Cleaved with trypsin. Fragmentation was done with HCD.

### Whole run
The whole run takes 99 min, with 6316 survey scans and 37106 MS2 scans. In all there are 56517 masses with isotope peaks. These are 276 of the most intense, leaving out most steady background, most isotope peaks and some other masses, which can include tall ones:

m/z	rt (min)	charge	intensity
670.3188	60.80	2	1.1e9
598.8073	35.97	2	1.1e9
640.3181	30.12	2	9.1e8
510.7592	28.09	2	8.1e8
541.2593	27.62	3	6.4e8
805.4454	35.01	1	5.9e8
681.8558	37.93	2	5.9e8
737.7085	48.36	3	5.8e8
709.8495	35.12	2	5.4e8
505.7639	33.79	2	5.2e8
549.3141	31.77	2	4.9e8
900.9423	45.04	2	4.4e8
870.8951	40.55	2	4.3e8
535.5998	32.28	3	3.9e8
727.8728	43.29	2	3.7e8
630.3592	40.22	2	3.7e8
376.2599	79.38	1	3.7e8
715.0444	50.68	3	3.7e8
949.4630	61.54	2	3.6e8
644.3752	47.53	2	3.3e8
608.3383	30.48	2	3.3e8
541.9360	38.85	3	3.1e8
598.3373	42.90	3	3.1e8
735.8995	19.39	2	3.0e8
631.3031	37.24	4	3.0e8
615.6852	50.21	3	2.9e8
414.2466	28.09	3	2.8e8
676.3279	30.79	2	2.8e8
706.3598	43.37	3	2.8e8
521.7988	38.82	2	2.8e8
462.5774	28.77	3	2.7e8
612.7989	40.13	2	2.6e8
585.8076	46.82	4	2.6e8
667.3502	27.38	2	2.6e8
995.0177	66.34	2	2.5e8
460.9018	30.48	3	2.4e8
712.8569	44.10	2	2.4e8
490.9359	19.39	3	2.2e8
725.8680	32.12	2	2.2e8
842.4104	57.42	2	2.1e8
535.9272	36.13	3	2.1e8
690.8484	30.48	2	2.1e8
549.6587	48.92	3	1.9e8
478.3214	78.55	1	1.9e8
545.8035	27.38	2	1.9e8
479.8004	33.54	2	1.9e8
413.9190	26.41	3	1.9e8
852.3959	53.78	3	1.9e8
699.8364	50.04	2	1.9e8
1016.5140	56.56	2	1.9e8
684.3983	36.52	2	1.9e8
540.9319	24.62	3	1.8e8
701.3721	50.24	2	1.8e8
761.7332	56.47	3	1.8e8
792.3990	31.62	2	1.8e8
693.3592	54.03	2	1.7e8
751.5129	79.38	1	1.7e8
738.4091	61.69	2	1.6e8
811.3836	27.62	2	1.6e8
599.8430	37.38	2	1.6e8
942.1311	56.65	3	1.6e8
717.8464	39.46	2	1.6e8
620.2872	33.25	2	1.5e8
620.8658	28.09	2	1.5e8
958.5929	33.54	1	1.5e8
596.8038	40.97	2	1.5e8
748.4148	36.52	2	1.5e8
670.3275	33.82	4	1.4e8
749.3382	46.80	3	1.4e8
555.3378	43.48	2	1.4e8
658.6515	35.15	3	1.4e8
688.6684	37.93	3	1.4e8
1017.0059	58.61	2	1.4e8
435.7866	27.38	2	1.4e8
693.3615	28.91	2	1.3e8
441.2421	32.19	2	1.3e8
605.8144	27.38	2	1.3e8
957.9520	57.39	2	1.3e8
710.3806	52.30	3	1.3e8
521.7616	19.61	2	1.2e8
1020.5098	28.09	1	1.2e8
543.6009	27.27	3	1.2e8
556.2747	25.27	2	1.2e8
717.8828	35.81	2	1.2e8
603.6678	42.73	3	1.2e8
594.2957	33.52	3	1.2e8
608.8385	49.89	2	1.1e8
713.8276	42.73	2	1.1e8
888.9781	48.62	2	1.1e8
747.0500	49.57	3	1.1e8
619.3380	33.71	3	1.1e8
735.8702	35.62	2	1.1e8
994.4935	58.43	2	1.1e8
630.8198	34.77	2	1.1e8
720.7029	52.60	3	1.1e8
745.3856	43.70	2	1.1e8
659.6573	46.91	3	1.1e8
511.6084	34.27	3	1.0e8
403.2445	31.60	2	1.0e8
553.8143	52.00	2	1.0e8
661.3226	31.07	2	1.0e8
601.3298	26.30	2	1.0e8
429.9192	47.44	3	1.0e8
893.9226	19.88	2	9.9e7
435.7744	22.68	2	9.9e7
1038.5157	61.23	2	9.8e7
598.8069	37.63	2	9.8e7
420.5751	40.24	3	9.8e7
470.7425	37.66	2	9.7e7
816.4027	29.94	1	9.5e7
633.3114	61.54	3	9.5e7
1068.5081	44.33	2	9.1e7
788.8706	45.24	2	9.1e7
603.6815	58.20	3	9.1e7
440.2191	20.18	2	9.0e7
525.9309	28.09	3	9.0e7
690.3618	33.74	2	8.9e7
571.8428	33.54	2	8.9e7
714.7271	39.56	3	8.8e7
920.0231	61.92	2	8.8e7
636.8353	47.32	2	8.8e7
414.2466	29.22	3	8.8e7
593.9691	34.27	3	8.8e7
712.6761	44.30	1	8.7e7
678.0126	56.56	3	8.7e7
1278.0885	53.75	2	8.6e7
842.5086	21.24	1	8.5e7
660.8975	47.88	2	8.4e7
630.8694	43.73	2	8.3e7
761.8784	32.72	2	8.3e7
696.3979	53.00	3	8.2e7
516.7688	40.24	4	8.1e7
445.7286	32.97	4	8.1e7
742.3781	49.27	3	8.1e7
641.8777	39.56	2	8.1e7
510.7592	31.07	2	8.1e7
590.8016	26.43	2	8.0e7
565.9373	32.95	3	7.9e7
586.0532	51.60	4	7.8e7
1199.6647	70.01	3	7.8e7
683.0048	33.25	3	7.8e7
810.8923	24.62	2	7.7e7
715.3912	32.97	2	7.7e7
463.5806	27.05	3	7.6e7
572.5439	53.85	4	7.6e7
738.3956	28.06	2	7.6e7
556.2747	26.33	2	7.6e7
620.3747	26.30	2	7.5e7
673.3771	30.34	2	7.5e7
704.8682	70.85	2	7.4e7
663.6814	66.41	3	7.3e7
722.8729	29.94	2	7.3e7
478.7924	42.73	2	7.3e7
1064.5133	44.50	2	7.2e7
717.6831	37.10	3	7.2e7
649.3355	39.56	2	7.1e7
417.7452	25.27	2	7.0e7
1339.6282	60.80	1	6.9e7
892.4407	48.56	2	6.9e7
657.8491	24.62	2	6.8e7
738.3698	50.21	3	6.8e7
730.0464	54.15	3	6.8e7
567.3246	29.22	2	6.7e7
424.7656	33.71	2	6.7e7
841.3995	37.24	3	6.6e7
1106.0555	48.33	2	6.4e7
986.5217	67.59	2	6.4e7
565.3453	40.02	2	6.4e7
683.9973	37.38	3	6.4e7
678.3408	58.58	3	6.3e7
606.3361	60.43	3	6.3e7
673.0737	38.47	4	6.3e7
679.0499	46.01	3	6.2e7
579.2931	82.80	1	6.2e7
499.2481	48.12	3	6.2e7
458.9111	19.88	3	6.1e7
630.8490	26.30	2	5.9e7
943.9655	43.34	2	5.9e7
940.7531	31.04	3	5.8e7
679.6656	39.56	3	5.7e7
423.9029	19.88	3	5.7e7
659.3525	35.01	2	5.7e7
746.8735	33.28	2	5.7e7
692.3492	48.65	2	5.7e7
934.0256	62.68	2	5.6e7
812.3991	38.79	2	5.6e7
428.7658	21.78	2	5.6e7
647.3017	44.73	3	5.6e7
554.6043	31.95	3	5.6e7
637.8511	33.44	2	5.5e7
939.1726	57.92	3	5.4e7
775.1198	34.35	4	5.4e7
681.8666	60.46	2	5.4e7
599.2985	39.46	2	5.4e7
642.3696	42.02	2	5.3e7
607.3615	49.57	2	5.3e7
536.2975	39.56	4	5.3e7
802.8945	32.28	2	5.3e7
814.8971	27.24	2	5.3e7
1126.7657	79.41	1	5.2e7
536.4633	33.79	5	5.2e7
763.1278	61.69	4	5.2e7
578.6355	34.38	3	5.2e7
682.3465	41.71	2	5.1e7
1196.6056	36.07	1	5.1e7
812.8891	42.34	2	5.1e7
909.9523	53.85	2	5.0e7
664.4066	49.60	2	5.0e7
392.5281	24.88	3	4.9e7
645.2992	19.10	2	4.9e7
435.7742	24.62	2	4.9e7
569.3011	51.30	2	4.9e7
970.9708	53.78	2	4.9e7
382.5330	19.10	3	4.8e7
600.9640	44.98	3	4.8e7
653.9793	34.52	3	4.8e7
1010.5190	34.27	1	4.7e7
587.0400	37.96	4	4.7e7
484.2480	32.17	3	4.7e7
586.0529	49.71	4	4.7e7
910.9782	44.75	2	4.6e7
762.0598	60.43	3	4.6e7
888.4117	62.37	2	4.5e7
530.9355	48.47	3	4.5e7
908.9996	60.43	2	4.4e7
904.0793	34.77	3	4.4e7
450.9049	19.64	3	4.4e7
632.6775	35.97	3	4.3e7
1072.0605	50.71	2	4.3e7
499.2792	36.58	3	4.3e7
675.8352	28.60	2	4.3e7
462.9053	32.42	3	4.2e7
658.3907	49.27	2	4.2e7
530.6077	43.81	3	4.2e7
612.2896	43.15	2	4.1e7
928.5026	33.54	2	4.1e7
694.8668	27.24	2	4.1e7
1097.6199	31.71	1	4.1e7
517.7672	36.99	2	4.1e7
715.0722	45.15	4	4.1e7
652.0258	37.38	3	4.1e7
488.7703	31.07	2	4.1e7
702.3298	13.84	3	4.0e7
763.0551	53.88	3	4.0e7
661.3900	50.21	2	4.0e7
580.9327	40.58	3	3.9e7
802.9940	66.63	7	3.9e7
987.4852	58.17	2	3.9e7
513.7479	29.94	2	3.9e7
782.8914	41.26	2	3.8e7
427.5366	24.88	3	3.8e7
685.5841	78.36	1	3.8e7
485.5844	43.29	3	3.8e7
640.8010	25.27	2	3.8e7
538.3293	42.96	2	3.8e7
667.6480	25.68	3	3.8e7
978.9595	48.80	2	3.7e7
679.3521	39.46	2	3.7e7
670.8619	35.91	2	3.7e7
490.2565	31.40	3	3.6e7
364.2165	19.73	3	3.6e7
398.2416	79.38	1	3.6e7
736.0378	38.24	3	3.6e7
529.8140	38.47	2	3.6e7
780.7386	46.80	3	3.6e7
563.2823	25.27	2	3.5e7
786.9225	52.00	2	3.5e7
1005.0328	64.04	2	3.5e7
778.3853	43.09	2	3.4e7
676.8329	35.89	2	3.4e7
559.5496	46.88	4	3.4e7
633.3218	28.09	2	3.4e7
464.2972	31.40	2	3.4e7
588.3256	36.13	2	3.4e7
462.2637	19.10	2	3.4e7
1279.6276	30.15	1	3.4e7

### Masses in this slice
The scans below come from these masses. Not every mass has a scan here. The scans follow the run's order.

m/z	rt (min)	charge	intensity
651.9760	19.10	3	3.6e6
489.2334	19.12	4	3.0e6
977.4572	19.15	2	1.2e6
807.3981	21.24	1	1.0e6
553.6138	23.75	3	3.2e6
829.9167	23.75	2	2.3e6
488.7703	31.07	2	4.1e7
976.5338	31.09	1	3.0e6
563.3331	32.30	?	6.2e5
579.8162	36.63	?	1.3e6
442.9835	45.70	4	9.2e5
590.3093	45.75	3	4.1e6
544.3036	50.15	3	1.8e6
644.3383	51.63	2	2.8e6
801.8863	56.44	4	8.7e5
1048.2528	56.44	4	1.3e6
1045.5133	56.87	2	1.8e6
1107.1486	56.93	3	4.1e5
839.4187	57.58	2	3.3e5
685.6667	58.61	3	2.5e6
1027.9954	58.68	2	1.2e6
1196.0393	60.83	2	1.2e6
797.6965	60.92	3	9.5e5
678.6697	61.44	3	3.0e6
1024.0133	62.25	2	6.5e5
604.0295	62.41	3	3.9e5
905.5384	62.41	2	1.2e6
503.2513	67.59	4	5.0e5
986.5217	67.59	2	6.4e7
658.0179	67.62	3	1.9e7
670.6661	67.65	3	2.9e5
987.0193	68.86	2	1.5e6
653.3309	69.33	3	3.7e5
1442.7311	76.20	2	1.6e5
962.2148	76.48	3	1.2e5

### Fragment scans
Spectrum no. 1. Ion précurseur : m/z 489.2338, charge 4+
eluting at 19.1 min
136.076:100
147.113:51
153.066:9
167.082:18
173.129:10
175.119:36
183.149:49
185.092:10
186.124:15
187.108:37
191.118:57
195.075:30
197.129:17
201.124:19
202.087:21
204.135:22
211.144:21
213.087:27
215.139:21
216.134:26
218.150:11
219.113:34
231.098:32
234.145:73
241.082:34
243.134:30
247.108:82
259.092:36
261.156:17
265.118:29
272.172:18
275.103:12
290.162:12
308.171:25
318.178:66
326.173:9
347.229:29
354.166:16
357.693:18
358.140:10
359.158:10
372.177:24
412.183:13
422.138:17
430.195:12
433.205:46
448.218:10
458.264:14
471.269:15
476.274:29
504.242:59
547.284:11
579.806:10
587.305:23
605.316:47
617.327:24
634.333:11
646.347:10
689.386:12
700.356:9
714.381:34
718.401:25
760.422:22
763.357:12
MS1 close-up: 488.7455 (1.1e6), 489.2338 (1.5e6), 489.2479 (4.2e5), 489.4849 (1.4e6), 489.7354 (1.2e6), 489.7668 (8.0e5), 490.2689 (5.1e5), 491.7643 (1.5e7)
Likeliest peptide: EYM[+15.9949]TGPTHGIHPLAN[+0.9840]GGGK
Conf.: near certain
Runners-up: none found
Peaks accounted for:
136.08  Imm-Y
147.11  y1
186.12  y2-H2O
187.11  y2-NH3
204.14  y2
261.16  y3
265.12  a2
275.10  b2-H2O
308.17  internal HGI
318.18  y4
357.69  y8++
422.14  b3-H2O
433.21  y5
504.24  y6
579.81  y12++
617.33  y7
714.38  y8

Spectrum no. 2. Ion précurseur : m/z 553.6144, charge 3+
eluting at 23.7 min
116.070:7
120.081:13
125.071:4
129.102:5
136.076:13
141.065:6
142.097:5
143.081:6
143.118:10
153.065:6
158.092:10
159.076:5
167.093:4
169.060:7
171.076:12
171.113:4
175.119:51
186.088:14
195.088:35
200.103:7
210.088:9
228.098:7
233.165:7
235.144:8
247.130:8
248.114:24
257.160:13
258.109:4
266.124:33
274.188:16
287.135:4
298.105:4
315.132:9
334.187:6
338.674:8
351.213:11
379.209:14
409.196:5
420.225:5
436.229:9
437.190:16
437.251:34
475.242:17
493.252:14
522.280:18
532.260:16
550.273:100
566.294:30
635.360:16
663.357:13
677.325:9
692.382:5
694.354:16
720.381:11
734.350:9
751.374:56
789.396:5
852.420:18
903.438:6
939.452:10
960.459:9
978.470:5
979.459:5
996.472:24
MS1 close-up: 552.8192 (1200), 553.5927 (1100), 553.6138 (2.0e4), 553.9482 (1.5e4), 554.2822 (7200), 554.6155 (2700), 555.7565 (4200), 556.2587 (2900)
Likeliest peptide: HGAIGGGIGSTGQEYVR
Conf.: near certain
Runners-up: none found
Peaks accounted for:
136.08  Imm-Y
141.07  internal TG-H2O
143.12  internal IG-CO
158.09  y1-NH3
159.08  internal TG
167.09  a2
171.11  internal IG
175.12  y1
186.09  internal GQ
195.09  b2
247.13  b6++
248.11  b3-H2O
257.16  y2-NH3
258.11  internal QE
266.12  b3
274.19  y2
287.14  internal TGQ
315.13  internal GQE
338.67  y5-H2O++
351.21  a4
379.21  b4
420.23  y3-NH3
436.23  b5
437.25  y3
475.24  b6-H2O
493.25  b6
522.28  a7
532.26  b7-H2O
550.27  b7
566.29  y4
635.36  a8
663.36  b8
677.33  y5-NH3
692.38  a9
694.35  y5
720.38  b9
734.35  y6-NH3
751.37  y6
789.40  b10-H2O
852.42  y7
939.45  y8
978.47  y9-H2O
996.47  y9

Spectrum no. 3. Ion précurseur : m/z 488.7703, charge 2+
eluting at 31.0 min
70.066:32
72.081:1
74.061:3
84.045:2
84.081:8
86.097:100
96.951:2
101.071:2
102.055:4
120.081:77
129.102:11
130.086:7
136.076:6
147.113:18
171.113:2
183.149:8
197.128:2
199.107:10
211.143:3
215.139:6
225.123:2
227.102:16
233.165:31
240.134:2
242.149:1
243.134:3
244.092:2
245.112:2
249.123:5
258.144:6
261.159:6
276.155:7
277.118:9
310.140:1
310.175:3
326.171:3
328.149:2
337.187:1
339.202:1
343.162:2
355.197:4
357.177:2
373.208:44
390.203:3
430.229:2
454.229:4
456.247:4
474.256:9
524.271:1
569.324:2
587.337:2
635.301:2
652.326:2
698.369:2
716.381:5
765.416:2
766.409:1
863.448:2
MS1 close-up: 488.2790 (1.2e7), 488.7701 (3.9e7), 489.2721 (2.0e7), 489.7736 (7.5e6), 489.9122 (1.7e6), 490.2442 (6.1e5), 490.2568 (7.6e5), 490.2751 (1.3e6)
Likeliest peptide: LFEITPEK
Conf.: near certain
Runners-up: none found
Peaks accounted for:
70.07  Imm-P
74.06  Imm-T
84.05  Imm-E-H2O
84.08  Imm-K-NH3
86.10  Imm-L/I
102.06  Imm-E
120.08  Imm-F
129.10  y1-H2O
130.09  y1-NH3
147.11  y1
171.11  internal TP-CO
197.13  internal IT-H2O
199.11  internal TP
215.14  internal IT
225.12  internal EI-H2O
227.10  internal PE
233.17  a2
243.13  internal EI
249.12  internal FE-CO
258.14  y2-H2O
261.16  b2
276.16  y2
277.12  internal FE
310.14  internal TPE-H2O
328.15  internal TPE
355.20  y3-H2O
373.21  y3
390.20  b3
456.25  y4-H2O
474.26  y4
569.32  y5-H2O
587.34  y5
698.37  y6-H2O
716.38  y6
863.45  y7

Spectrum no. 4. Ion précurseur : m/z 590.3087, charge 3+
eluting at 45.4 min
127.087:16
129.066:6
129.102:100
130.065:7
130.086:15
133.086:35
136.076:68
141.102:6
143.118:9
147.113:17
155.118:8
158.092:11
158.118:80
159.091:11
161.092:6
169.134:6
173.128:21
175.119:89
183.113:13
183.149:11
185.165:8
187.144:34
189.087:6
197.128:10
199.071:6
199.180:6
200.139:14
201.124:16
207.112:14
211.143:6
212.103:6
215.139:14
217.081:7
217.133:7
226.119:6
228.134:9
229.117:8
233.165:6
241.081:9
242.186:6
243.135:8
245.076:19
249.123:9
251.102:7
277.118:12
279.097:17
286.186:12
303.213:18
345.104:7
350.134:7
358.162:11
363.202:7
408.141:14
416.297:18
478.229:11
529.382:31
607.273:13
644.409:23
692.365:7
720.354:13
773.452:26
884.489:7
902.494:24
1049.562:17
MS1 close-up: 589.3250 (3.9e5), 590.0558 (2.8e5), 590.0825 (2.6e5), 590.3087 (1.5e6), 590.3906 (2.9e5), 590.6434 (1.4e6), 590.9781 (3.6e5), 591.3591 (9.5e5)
Likeliest peptide: KAYDELFEEDLLKR
Conf.: near certain
Runners-up: none found
Peaks accounted for:
136.08  Imm-Y
158.09  y1-NH3
175.12  y1
183.11  b2-NH3
200.14  b2
286.19  y2-NH3
303.21  y2
350.13  internal AYD
358.16  internal DEL
363.20  b3
408.14  internal YDE
416.30  y3
478.23  b4
529.38  y4
607.27  b5
644.41  y5
692.37  a6
720.35  b6
773.45  y6
884.49  y7-H2O
902.49  y7
1049.56  y8

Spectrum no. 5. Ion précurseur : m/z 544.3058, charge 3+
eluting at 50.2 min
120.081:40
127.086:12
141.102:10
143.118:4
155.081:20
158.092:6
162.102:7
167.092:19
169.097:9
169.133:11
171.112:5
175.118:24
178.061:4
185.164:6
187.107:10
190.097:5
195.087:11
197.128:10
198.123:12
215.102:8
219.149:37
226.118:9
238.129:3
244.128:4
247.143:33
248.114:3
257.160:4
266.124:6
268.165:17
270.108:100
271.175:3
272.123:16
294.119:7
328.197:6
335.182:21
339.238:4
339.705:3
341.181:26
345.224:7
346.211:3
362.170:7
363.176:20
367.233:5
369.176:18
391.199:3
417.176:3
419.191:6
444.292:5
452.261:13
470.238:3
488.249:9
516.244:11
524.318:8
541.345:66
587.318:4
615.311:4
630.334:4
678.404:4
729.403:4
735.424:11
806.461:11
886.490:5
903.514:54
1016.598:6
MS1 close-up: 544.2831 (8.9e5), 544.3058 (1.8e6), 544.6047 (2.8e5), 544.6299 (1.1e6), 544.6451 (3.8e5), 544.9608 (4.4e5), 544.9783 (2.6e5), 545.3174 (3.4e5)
Likeliest peptide: GLPGAPGKAGPVGPKGDR
Conf.: likely
Runners-up: none found
Peaks accounted for:
143.12  a2
158.09  y1-NH3
171.11  b2
175.12  y1
268.17  b3
339.71  b8++
452.26  b11++
678.40  b8
806.46  b10
886.49  b11-NH3
903.51  b11

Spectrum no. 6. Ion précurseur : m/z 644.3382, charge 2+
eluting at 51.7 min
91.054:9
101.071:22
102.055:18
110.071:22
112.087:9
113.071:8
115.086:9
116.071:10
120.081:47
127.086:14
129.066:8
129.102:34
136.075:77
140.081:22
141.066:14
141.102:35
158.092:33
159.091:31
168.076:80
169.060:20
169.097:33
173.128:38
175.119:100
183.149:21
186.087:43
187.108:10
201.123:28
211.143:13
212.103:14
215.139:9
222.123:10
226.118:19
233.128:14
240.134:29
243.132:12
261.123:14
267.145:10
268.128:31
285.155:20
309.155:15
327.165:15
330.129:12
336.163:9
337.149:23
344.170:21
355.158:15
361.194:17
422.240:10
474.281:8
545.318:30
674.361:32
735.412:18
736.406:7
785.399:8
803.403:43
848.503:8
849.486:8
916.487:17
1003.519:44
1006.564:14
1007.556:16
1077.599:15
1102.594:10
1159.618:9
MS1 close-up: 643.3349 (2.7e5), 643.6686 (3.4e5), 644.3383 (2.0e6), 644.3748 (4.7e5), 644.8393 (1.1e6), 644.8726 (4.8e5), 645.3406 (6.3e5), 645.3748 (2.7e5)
Likeliest peptide: QGVSLEEALWR
Conf.: near certain
Runners-up: none found
Peaks accounted for:
101.07  a1
102.06  Imm-E
112.09  Imm-R-NH3
158.09  a2
159.09  Imm-W
168.08  b2-H2O
169.06  b2-NH3
169.10  internal VS-H2O
173.13  internal SL-CO
175.12  y1
186.09  b2
187.11  internal VS
201.12  internal SL
215.14  internal LE-CO
243.13  internal LE
267.15  b3-H2O
268.13  b3-NH3
285.16  b3
330.13  internal EEA
344.17  y2-NH3
355.16  b4-NH3
361.19  y2
474.28  y3
545.32  y4
674.36  y5
785.40  y6-H2O
803.40  y6
916.49  y7
1003.52  y8
1102.59  y9
1159.62  y10

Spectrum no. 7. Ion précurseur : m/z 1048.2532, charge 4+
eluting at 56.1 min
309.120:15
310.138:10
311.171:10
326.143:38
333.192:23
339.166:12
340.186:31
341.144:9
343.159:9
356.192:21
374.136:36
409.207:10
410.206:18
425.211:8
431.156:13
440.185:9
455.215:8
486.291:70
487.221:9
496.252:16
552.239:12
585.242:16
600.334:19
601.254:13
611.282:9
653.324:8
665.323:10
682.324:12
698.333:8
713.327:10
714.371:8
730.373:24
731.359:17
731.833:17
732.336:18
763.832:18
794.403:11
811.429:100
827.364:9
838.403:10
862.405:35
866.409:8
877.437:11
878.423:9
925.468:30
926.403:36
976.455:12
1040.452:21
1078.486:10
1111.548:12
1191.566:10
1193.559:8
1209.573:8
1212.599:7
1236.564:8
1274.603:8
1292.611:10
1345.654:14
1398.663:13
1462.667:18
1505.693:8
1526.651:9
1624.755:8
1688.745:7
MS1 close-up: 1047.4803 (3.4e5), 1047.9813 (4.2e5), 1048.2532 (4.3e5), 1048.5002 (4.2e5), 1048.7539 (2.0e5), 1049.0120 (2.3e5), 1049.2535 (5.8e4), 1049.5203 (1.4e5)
Likeliest peptide: none found

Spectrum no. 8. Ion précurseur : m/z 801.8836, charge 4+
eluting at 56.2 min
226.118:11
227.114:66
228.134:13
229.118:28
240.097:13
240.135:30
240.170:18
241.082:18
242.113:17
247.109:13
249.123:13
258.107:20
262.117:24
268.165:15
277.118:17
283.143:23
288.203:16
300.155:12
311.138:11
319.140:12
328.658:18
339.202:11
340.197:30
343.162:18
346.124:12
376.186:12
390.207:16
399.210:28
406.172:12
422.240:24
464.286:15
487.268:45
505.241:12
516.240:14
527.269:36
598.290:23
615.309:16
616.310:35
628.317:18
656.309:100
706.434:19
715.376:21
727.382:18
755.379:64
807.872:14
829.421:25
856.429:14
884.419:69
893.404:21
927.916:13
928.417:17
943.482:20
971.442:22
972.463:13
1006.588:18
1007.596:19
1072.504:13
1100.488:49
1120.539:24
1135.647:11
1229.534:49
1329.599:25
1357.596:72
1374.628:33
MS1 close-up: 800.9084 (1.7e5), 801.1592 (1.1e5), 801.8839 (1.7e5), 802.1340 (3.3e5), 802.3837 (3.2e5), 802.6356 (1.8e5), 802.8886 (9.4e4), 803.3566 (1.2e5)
Likeliest peptide: no peptide assigned

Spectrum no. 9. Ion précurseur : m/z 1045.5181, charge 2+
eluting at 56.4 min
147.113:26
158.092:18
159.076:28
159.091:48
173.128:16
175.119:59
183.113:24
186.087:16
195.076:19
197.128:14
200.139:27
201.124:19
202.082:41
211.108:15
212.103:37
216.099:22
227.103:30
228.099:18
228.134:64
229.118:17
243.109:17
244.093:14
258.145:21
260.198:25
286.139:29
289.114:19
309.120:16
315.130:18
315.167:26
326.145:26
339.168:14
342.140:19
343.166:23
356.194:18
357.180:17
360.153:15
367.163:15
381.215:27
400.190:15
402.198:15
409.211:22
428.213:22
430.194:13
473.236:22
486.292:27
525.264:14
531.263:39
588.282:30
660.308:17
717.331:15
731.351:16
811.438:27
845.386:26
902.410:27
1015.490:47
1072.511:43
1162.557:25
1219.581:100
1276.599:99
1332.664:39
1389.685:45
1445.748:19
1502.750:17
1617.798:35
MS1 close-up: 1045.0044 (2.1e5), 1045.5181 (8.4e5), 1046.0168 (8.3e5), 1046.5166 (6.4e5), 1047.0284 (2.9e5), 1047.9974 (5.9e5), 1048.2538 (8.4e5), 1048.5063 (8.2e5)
Likeliest peptide: ASSNLD[+57.0215]LLGFGINAENNQR
Conf.: toss-up
Runners-up: ASSNLDLLGFGINAE[+57.0215]NNQR (long shot)
Positional isomers that this scan does not fully resolve.
Peaks accounted for (best match):
158.09  y1-NH3
159.08  b2
175.12  y1
228.10  b3-H2O
289.11  internal SSN
315.13  internal NAE
315.17  internal SNL
342.14  b4-H2O
356.19  internal GINA
360.15  b4
400.19  y3-NH3
402.20  internal SSNL
428.21  internal INAE
473.24  b5
531.26  y4
660.31  y5
845.39  y7
1015.49  y9
1162.56  y10
1219.58  y11
1332.66  y12
1445.75  y13
1617.80  y14

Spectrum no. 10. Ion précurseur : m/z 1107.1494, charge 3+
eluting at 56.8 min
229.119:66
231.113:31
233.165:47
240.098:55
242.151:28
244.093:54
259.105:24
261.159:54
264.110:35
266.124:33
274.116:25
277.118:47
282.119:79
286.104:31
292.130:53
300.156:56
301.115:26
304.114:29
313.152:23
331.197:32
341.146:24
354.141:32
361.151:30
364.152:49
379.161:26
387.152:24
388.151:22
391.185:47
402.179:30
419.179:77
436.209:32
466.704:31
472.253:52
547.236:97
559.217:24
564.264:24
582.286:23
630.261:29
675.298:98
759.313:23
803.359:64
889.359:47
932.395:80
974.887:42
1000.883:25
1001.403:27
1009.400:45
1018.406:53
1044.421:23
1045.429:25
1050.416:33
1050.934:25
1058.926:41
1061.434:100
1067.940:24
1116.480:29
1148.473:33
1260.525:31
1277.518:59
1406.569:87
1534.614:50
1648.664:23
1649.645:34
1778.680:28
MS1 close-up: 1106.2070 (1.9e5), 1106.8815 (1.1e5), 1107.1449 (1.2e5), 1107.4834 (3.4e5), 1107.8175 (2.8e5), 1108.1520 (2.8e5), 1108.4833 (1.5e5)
Likeliest peptide: SGHHQQQEESEEQNEGNSVLSGFSSEFLAQ
Conf.: near certain
Runners-up: none found
Peaks accounted for:
233.17  internal FL-CO
244.09  internal NE
259.11  internal GNS
261.16  internal FL
264.11  b3-H2O
266.12  internal HQ
277.12  internal EF
282.12  b3
286.10  internal SSE-H2O
292.13  internal SGF
301.12  internal NEG
304.11  internal SSE
331.20  y3
364.15  internal SEF
379.16  internal SGFS
387.15  internal QEE
391.19  a4
402.18  b7++
419.18  b4
466.70  b8++
547.24  b5
630.26  b11-H2O++
675.30  b6
803.36  b7
889.36  b15++
932.40  b8
974.89  b17++
1009.40  b18-H2O++
1018.41  b18++
1044.42  b9-NH3
1045.43  b9-NH3 M+1
1058.93  b19-H2O++
1061.43  b9
1067.94  b19++
1148.47  b10
1277.52  b11
1406.57  b12
1534.61  b13
1648.66  b14

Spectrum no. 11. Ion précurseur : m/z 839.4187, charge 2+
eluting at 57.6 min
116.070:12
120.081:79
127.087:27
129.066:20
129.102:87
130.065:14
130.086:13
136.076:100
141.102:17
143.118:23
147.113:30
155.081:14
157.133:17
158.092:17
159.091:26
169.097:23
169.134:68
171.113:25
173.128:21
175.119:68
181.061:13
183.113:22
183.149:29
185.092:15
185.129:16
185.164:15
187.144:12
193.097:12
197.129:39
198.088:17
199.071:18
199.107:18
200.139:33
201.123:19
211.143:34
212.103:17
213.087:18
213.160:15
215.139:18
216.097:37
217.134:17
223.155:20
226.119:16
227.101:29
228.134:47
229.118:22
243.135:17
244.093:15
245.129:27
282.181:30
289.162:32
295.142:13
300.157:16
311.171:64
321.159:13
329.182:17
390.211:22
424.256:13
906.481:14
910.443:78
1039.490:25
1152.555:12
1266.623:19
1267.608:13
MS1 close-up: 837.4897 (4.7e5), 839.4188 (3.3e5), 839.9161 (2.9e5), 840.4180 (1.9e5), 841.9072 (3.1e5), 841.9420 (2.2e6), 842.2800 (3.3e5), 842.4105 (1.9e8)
Likeliest peptide: GSAPVNLEPFFESAGR
Conf.: very likely
Runners-up: none found
Peaks accounted for:
120.08  Imm-F
158.09  y1-NH3
175.12  y1
198.09  b3-H2O
216.10  b3
295.14  b4-H2O
311.17  internal PVN
390.21  y4
424.26  internal PVNL
910.44  y8
1039.49  y9
1152.56  y10
1266.62  y11

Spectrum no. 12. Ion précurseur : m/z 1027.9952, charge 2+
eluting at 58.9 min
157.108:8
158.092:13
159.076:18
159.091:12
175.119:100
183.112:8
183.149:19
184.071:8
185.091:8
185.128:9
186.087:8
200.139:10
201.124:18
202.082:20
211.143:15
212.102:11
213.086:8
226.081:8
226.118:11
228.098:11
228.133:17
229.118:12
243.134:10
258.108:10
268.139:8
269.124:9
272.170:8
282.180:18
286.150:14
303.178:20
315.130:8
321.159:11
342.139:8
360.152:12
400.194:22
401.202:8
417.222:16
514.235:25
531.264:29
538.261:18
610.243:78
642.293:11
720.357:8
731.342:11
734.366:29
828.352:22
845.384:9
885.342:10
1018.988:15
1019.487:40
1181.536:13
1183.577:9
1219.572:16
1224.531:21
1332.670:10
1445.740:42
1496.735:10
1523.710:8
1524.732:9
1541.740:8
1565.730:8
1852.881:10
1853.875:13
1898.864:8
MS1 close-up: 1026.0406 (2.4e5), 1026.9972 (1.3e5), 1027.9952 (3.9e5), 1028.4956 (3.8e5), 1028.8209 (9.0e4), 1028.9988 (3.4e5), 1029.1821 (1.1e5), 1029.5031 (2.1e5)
Likeliest peptide: ASSNLDLLGFGINAENNQR with a sodium ion in place of a proton (+21.982 Da) (unlocalised)
Conf.: very likely
Runners-up: none found
Peaks accounted for:
157.11  y1-H2O
158.09  y1-NH3
159.08  b2
175.12  y1
184.07  internal SN-H2O
186.09  internal NA
200.14  internal NL-CO
202.08  internal SN
228.10  b3-H2O
228.13  internal NL
286.15  y2-NH3
303.18  y2
315.13  internal NAE
342.14  b4-H2O
360.15  b4
400.19  y3-NH3
417.22  y3
514.24  y4-NH3
531.26  y4
610.24  b6
642.29  y5-H2O
731.34  y6
828.35  y7-NH3
845.38  y7
1018.99  parent-H2O++
1019.49  parent-NH3++
1219.57  y11
1332.67  y12
1445.74  y13
1496.74  a15
1524.73  b15
1565.73  y14-NH3

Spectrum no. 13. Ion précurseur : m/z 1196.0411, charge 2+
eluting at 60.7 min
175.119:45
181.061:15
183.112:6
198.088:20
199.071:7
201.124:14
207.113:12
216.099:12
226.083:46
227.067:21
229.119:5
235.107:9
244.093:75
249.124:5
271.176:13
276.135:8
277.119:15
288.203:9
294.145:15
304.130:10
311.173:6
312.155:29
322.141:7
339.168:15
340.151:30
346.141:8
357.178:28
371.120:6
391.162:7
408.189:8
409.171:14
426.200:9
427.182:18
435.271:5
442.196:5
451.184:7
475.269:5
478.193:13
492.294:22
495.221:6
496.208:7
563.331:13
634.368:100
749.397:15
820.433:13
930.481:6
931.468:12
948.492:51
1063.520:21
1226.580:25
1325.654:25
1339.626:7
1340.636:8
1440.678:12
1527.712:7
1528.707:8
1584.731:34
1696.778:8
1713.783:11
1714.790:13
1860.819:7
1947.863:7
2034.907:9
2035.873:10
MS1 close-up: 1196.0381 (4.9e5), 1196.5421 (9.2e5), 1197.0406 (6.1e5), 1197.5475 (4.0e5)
Likeliest peptide: QDISSFEGSDVYDQADAAGFIR
Conf.: near certain
Runners-up: none found
Peaks accounted for:
175.12  y1
183.11  internal IS-H2O
201.12  internal IS
207.11  internal SF-CO
216.10  a2
226.08  b2-H2O
227.07  b2-NH3
229.12  internal DI
235.11  internal SF
244.09  b2
249.12  internal FE-CO
271.18  y2-NH3
276.14  internal AGF
277.12  internal FE
288.20  y2
304.13  internal SSF-H2O
322.14  internal SSF
339.17  b3-H2O
340.15  b3-NH3
357.18  b3
426.20  b4-H2O
427.18  b4-NH3
435.27  y3
451.18  internal SSFE
475.27  y4-NH3
478.19  internal YDQA
492.29  y4
563.33  y5
634.37  y6
749.40  y7
820.43  y8
930.48  y9-H2O
931.47  y9-NH3
948.49  y9
1063.52  y10
1226.58  y11
1325.65  y12
1440.68  y13
1527.71  y14
1528.71  y14 M+1
1584.73  y15
1713.78  y16
1714.79  y16 M+1
1947.86  y18
2034.91  y19

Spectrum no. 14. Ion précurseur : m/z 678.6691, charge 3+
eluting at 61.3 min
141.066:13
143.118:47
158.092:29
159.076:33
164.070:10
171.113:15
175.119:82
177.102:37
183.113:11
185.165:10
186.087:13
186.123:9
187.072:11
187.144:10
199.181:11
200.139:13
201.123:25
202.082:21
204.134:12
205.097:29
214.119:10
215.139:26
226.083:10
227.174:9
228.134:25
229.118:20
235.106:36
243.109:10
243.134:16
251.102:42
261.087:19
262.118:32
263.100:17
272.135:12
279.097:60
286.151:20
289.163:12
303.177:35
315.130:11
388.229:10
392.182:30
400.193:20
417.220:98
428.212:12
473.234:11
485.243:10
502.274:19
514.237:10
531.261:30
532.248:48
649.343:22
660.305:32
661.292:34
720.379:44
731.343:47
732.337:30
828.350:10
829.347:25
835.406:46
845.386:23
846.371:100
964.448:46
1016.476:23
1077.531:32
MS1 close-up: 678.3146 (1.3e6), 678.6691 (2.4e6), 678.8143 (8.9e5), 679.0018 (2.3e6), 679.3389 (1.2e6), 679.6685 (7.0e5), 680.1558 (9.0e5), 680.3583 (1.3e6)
Relative to scan 12, the neutral mass is about 20.99 Da lighter. The peaks in common include that scan's b2, y1, y2, y3, y4 and y6.
Likeliest peptide: ASSNLDLLGFGIN[+0.9840]AENNQR
Conf.: likely
Runners-up: ASSNLDLLGFGINAEN[+0.9840]NQR (long shot)
Positional isomers that this scan does not fully resolve.
Peaks accounted for (best match):
141.07  b2-H2O
158.09  y1-NH3
159.08  b2
175.12  y1
262.12  internal GFG
286.15  y2-NH3
303.18  y2
315.13  internal AEN
400.19  y3-NH3
417.22  y3
473.23  b5
514.24  y4-NH3
531.26  y4
660.31  y5
731.34  y6
829.35  y7-NH3
846.37  y7
1016.48  y9

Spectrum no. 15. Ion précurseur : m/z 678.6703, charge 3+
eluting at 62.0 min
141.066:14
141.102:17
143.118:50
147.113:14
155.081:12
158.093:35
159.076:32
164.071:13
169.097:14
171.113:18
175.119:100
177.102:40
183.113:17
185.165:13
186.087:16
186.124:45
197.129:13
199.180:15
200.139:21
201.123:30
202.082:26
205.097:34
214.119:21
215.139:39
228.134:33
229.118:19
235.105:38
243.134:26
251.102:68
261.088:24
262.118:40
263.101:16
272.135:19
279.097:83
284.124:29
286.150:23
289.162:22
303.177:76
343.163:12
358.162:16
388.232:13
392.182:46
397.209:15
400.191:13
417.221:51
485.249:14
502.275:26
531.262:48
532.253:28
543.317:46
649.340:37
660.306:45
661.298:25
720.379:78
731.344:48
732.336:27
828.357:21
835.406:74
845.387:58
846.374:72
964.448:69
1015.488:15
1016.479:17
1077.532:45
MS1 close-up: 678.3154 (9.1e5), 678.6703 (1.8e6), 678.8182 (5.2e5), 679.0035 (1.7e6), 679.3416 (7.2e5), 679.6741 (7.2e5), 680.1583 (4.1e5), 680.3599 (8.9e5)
Relative to scan 12, the neutral mass is about 20.99 Da lighter. Shared peaks include scan 12's b2, y1, y2, y3, y4, y6 and y7.
Likeliest peptide: ASSN[+0.9840]LDLLGFGINAENNQR
Conf.: toss-up
Runners-up: ASSNLDLLGFGINAENNQR picked at isotope +1 (long shot); ASSNLDLLGFGIN[+0.9840]AENNQR (long shot)
Peaks accounted for (best match):
141.07  b2-H2O
158.09  y1-NH3
159.08  b2
175.12  y1
262.12  internal GFG
286.15  y2-NH3
303.18  y2
400.19  y3-NH3
417.22  y3
531.26  y4
660.31  y5
731.34  y6
828.36  y7-NH3
845.39  y7
1015.49  y9

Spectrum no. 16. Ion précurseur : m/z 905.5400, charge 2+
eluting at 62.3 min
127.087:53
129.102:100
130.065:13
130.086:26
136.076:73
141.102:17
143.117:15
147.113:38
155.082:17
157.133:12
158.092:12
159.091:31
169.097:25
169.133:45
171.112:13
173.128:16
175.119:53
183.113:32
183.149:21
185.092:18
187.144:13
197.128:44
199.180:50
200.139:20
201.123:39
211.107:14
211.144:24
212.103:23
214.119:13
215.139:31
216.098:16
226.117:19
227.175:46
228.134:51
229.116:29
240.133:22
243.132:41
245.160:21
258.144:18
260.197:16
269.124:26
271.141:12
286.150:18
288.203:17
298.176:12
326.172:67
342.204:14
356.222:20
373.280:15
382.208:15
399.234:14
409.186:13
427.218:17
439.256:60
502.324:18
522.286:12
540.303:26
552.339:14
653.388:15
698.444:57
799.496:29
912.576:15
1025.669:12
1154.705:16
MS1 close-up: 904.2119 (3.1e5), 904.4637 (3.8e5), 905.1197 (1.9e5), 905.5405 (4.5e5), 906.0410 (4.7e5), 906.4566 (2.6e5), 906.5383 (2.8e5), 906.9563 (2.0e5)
Likeliest peptide: INK[+43.0058]GTVEIITPVELIK
Conf.: very likely
Runners-up: none found
Peaks accounted for:
129.10  y1-H2O
130.09  y1-NH3
147.11  y1
200.14  a2
211.11  b2-NH3
228.13  b2
240.13  internal GTV-H2O
258.14  internal GTV
260.20  y2
298.18  internal TPV
326.17  internal PVE
342.20  internal VEI
373.28  y3
382.21  b3-NH3
399.23  b3
427.22  internal TPVE
439.26  internal PVEL
502.32  y4
552.34  internal PVELI
698.44  y6
799.50  y7
912.58  y8
1025.67  y9
1154.71  y10

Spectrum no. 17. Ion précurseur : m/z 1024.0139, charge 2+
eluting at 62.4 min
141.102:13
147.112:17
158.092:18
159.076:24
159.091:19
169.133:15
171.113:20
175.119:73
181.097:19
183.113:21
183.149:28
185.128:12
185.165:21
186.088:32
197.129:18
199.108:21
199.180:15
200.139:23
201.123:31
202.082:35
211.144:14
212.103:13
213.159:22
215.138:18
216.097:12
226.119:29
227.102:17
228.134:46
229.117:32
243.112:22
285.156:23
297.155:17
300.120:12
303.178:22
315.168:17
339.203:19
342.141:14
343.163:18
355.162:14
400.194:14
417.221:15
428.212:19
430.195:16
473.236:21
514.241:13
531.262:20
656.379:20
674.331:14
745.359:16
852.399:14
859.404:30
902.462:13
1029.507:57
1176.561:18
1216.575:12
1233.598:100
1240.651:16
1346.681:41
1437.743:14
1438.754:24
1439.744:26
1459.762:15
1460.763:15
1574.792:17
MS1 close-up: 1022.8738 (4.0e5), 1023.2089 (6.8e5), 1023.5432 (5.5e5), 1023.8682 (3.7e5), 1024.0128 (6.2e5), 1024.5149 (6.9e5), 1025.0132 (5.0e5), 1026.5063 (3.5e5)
Against scan 12, this peptide measures about 7.96 Da lighter. Shared peaks include scan 12's b2, y1, y2, y3 and y4.
Likeliest peptide: ASSNLDLLGFGINAE[+14.0157]NNQR
Conf.: very likely
Runners-up: none found
Peaks accounted for:
158.09  y1-NH3
159.08  b2
175.12  y1
285.16  internal GIN
297.16  internal SNL-H2O
303.18  y2
315.17  internal SNL
342.14  b4-H2O
343.16  internal NLD
400.19  y3-NH3
417.22  y3
430.20  internal SNLD
473.24  b5
514.24  y4-NH3
531.26  y4
674.33  y5
745.36  y6
859.40  y7
1029.51  y9
1176.56  y10
1216.58  y11-NH3
1233.60  y11
1346.68  y12
1459.76  y13
1460.76  y13 M+1
1574.79  y14

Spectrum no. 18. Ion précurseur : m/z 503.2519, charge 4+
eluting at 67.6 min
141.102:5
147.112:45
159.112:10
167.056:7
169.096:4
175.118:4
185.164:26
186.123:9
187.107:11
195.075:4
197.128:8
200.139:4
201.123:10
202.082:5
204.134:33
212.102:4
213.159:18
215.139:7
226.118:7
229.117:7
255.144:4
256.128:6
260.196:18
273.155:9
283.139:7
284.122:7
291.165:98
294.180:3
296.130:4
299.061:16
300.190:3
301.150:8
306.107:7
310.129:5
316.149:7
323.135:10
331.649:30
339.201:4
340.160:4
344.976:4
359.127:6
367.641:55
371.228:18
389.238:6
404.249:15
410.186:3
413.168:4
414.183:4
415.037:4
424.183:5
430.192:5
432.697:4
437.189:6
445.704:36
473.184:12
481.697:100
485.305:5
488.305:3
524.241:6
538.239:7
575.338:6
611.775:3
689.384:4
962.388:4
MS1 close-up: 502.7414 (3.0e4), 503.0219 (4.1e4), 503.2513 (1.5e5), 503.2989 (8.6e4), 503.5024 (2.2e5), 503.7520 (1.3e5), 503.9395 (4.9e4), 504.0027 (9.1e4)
Likeliest peptide: NPQLQDLDIFVNSVEIK plus a calcium ion in place of two protons (+37.947 Da), site not determined
Conf.: very likely
Runners-up: none found
Peaks accounted for:
147.11  y1
195.08  b2-NH3
212.10  b2
260.20  y2
323.14  b3-NH3
340.16  b3
371.23  y3-H2O
389.24  y3
488.31  y4
575.34  y5
689.38  y6
962.39  b8

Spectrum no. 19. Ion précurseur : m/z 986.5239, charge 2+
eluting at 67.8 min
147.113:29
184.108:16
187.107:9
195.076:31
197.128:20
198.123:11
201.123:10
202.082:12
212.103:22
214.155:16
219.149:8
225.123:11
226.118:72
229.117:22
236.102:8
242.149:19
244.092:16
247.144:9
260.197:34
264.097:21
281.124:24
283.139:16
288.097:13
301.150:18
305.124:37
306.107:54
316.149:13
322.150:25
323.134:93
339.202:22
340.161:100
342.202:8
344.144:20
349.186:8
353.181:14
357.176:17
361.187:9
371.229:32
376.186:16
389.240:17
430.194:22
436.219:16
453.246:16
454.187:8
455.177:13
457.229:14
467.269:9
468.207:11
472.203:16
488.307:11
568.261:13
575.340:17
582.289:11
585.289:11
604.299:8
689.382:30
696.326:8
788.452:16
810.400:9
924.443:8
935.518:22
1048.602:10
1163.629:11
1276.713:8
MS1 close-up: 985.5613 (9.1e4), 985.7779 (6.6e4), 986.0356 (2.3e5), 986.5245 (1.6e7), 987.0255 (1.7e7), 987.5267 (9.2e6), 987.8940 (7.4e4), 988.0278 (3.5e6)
Relative to scan 18, the neutral mass is about 37.95 Da lighter. Recurring here: that scan's b2, b3, y1, y2, y3, y4, y5 and y6. Shifted by that mass: scan 18's b8 to 924.44.
Likeliest peptide: NPQLQDLDIFVNSVEIK
Conf.: near certain
Runners-up: none found
Peaks accounted for:
147.11  y1
184.11  a2
187.11  internal SV
195.08  b2-NH3
198.12  internal PQ-CO
201.12  internal DL-CO
202.08  internal NS
212.10  b2
214.16  internal QL-CO
219.15  internal FV-CO
226.12  internal PQ
229.12  internal DL
242.15  internal QL
244.09  internal QD
247.14  internal FV
260.20  y2
283.14  internal VNS-H2O
301.15  internal VNS
316.15  internal SVE
322.15  b3-H2O
323.13  b3-NH3
339.20  internal PQL
340.16  b3
342.20  internal LDI
344.14  internal DLD
357.18  internal LQD
361.19  internal FVN
371.23  y3-H2O
376.19  internal DIF
389.24  y3
430.19  internal NSVE
436.22  b4-NH3
453.25  b4
457.23  internal DLDI
472.20  internal QDLD
488.31  y4
575.34  y5
582.29  internal PQLQD
689.38  y6
696.33  b6
788.45  y7
924.44  b8
935.52  y8
1048.60  y9
1163.63  y10
1276.71  y11

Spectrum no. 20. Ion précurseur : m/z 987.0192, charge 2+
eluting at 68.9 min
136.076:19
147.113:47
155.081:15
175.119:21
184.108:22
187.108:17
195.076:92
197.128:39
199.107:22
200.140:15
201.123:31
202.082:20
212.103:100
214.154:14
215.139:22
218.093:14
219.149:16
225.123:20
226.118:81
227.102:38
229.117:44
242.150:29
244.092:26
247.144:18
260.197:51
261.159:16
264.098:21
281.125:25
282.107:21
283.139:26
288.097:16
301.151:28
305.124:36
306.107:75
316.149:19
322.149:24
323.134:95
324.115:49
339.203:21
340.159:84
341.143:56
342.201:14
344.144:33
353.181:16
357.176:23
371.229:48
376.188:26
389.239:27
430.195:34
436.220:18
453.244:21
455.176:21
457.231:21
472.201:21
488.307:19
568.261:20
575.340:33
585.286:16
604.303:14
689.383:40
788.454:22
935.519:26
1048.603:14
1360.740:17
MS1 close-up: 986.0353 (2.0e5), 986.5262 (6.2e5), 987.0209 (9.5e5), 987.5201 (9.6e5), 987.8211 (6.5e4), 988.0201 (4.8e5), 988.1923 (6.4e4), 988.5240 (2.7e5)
Likeliest peptide: NPQLQDLDIFVNSVEIK picked at isotope +1
Conf.: toss-up
Runners-up: NPQLQ[+0.9840]DLDIFVNSVEIK (long shot)
A deamidated peptide is hard to tell from a heavier isotope of the unmodified one.
Peaks accounted for (best match):
147.11  y1
184.11  a2
195.08  b2-NH3
212.10  b2
260.20  y2
283.14  internal VNS-H2O
301.15  internal VNS
316.15  internal SVE
322.15  b3-H2O
323.13  b3-NH3
339.20  internal PQL
340.16  b3
342.20  internal LDI
344.14  internal DLD
357.18  internal LQD
371.23  y3-H2O
376.19  internal DIF
389.24  y3
430.20  internal NSVE
436.22  b4-NH3
453.24  b4
457.23  internal DLDI
472.20  internal QDLD
488.31  y4
575.34  y5
689.38  y6
788.45  y7
935.52  y8
1048.60  y9

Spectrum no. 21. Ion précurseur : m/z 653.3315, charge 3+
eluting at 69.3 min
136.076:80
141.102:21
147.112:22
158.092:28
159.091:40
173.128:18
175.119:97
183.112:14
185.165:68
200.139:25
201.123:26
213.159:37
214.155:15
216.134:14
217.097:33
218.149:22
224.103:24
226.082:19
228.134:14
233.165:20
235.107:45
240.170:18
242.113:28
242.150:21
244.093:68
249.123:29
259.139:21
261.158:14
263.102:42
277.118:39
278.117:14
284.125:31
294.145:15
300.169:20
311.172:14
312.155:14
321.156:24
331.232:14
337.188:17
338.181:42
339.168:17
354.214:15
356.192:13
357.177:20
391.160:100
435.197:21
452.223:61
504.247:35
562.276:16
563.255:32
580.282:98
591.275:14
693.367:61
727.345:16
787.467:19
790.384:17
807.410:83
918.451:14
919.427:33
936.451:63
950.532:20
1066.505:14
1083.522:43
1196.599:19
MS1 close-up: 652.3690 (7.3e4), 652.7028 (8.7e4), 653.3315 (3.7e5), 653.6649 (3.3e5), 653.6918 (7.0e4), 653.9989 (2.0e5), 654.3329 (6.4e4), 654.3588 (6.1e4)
Likeliest peptide: FDQRSKIFENLQNYR
Conf.: near certain
Runners-up: none found
Peaks accounted for:
136.08  Imm-Y
158.09  y1-NH3
175.12  y1
200.14  internal NL-CO
214.16  internal LQ-CO
216.13  internal SK
228.13  internal NL
233.17  internal IF-CO
235.11  a2
242.15  internal LQ
244.09  internal DQ
249.12  internal FE-CO
261.16  internal IF
263.10  b2
277.12  internal FE
321.16  y2-NH3
338.18  y2
339.17  internal ENL-H2O
356.19  internal NLQ
357.18  internal ENL
391.16  b3
435.20  y3-NH3
452.22  y3
504.25  internal IFEN
562.28  y4-H2O
563.26  y4-NH3
580.28  y4
693.37  y5
790.38  y6-NH3
807.41  y6
919.43  y7-NH3
936.45  y7
1083.52  y8
1196.60  y9

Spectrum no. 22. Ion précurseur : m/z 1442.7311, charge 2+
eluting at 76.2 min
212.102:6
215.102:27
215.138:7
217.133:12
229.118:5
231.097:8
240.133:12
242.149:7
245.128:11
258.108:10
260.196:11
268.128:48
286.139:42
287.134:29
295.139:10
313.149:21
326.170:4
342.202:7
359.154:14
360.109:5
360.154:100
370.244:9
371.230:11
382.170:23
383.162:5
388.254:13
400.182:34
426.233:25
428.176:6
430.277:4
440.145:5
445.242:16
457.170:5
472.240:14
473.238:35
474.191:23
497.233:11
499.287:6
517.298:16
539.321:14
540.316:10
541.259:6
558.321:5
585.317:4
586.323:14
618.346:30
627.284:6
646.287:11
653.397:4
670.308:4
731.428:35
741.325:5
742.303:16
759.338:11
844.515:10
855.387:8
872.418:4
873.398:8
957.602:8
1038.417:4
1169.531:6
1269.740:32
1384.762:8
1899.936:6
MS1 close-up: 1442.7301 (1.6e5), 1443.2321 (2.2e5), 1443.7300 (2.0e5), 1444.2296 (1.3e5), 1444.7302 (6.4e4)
Likeliest peptide: [+42.0106]-ATANPFDLLGDDVEDPSQLILTEQLK
Conf.: near certain
Runners-up: none found
Peaks accounted for:
212.10  internal NP
215.10  b2
215.14  internal LT
217.13  internal PF-CO
229.12  internal DL
231.10  internal TE
242.15  internal QL
245.13  internal PF
258.11  internal EQ
260.20  y2
268.13  b3-H2O
286.14  b3
287.13  internal TAN
295.14  internal PSQ-H2O
313.15  internal PSQ
342.20  internal DLL
359.15  internal TEQ
360.15  internal PFD
370.24  y3-H2O
371.23  y3-NH3
382.17  b4-H2O
388.25  y3
400.18  b4
426.23  internal PSQL
428.18  internal DPSQ
472.24  internal LTEQ
473.24  internal PFDL
497.23  b5
499.29  y4-H2O
517.30  y4
539.32  internal PSQLI
586.32  internal PFDLL
618.35  y5
627.28  b6-NH3
731.43  y6
741.33  b7-H2O
742.30  b7-NH3
759.34  b7
844.52  y7
855.39  b8-NH3
872.42  b8
957.60  y8
1269.74  y11
1384.76  y12
1899.94  y17

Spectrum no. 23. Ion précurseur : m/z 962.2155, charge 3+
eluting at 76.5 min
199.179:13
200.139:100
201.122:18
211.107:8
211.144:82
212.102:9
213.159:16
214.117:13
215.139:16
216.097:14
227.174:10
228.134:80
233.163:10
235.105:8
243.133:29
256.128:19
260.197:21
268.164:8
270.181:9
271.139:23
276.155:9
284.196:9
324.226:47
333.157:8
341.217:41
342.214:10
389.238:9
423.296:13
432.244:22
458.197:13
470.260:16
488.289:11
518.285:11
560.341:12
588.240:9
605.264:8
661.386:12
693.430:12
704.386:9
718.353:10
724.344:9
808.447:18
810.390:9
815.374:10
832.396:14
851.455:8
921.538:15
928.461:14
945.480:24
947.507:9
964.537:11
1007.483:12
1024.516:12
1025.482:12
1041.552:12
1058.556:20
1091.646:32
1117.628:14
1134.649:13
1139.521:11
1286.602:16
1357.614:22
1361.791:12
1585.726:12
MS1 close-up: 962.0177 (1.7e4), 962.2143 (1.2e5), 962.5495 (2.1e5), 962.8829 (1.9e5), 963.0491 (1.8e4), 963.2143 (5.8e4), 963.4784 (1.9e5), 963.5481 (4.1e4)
Likeliest peptide: no reliable match

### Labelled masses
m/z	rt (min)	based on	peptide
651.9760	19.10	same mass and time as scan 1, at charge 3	EYM[+15.9949]TGPTHGIHPLAN[+0.9840]GGGK
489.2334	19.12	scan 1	EYM[+15.9949]TGPTHGIHPLAN[+0.9840]GGGK
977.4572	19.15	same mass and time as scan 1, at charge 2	EYM[+15.9949]TGPTHGIHPLAN[+0.9840]GGGK
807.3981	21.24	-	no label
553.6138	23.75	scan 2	HGAIGGGIGSTGQEYVR
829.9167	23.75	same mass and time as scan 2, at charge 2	HGAIGGGIGSTGQEYVR
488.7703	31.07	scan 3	LFEITPEK
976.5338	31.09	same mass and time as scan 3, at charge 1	LFEITPEK
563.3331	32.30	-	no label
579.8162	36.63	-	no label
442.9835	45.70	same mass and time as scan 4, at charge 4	KAYDELFEEDLLKR
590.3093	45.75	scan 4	KAYDELFEEDLLKR
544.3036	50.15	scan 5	GLPGAPGKAGPVGPKGDR (uncertain)
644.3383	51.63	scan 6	QGVSLEEALWR
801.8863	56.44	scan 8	no label
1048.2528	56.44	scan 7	no label
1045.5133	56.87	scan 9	ASSNLD[+57.0215]LLGFGINAENNQR (uncertain)
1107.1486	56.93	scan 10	SGHHQQQEESEEQNEGNSVLSGFSSEFLAQ
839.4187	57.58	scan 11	GSAPVNLEPFFESAGR
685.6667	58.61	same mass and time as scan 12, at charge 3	ASSNLDLLGFGINAENNQR plus a sodium ion in place of a proton (+21.982 Da), site not determined
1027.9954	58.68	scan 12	ASSNLDLLGFGINAENNQR with a sodium ion in place of a proton (+21.982 Da); the site is not settled
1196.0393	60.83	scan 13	QDISSFEGSDVYDQADAAGFIR
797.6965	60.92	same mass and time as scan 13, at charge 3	QDISSFEGSDVYDQADAAGFIR
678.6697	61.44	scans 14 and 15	ASSNLDLLGFGIN[+0.9840]AENNQR (site uncertain)
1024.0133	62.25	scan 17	ASSNLDLLGFGINAE[+14.0157]NNQR
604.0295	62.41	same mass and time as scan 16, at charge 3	INK[+43.0058]GTVEIITPVELIK
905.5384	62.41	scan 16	INK[+43.0058]GTVEIITPVELIK
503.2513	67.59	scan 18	NPQLQDLDIFVNSVEIK + a calcium ion in place of two protons (+37.947 Da) (site open)
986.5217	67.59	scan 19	NPQLQDLDIFVNSVEIK
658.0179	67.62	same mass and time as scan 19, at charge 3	NPQLQDLDIFVNSVEIK
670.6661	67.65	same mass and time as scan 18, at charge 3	NPQLQDLDIFVNSVEIK with a calcium ion in place of two protons (+37.947 Da); the site is not settled
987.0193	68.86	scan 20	NPQLQDLDIFVNSVEIK picked at isotope +1 (uncertain)
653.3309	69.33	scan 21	FDQRSKIFENLQNYR
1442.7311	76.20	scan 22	[+42.0106]-ATANPFDLLGDDVEDPSQLILTEQLK
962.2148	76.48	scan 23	no label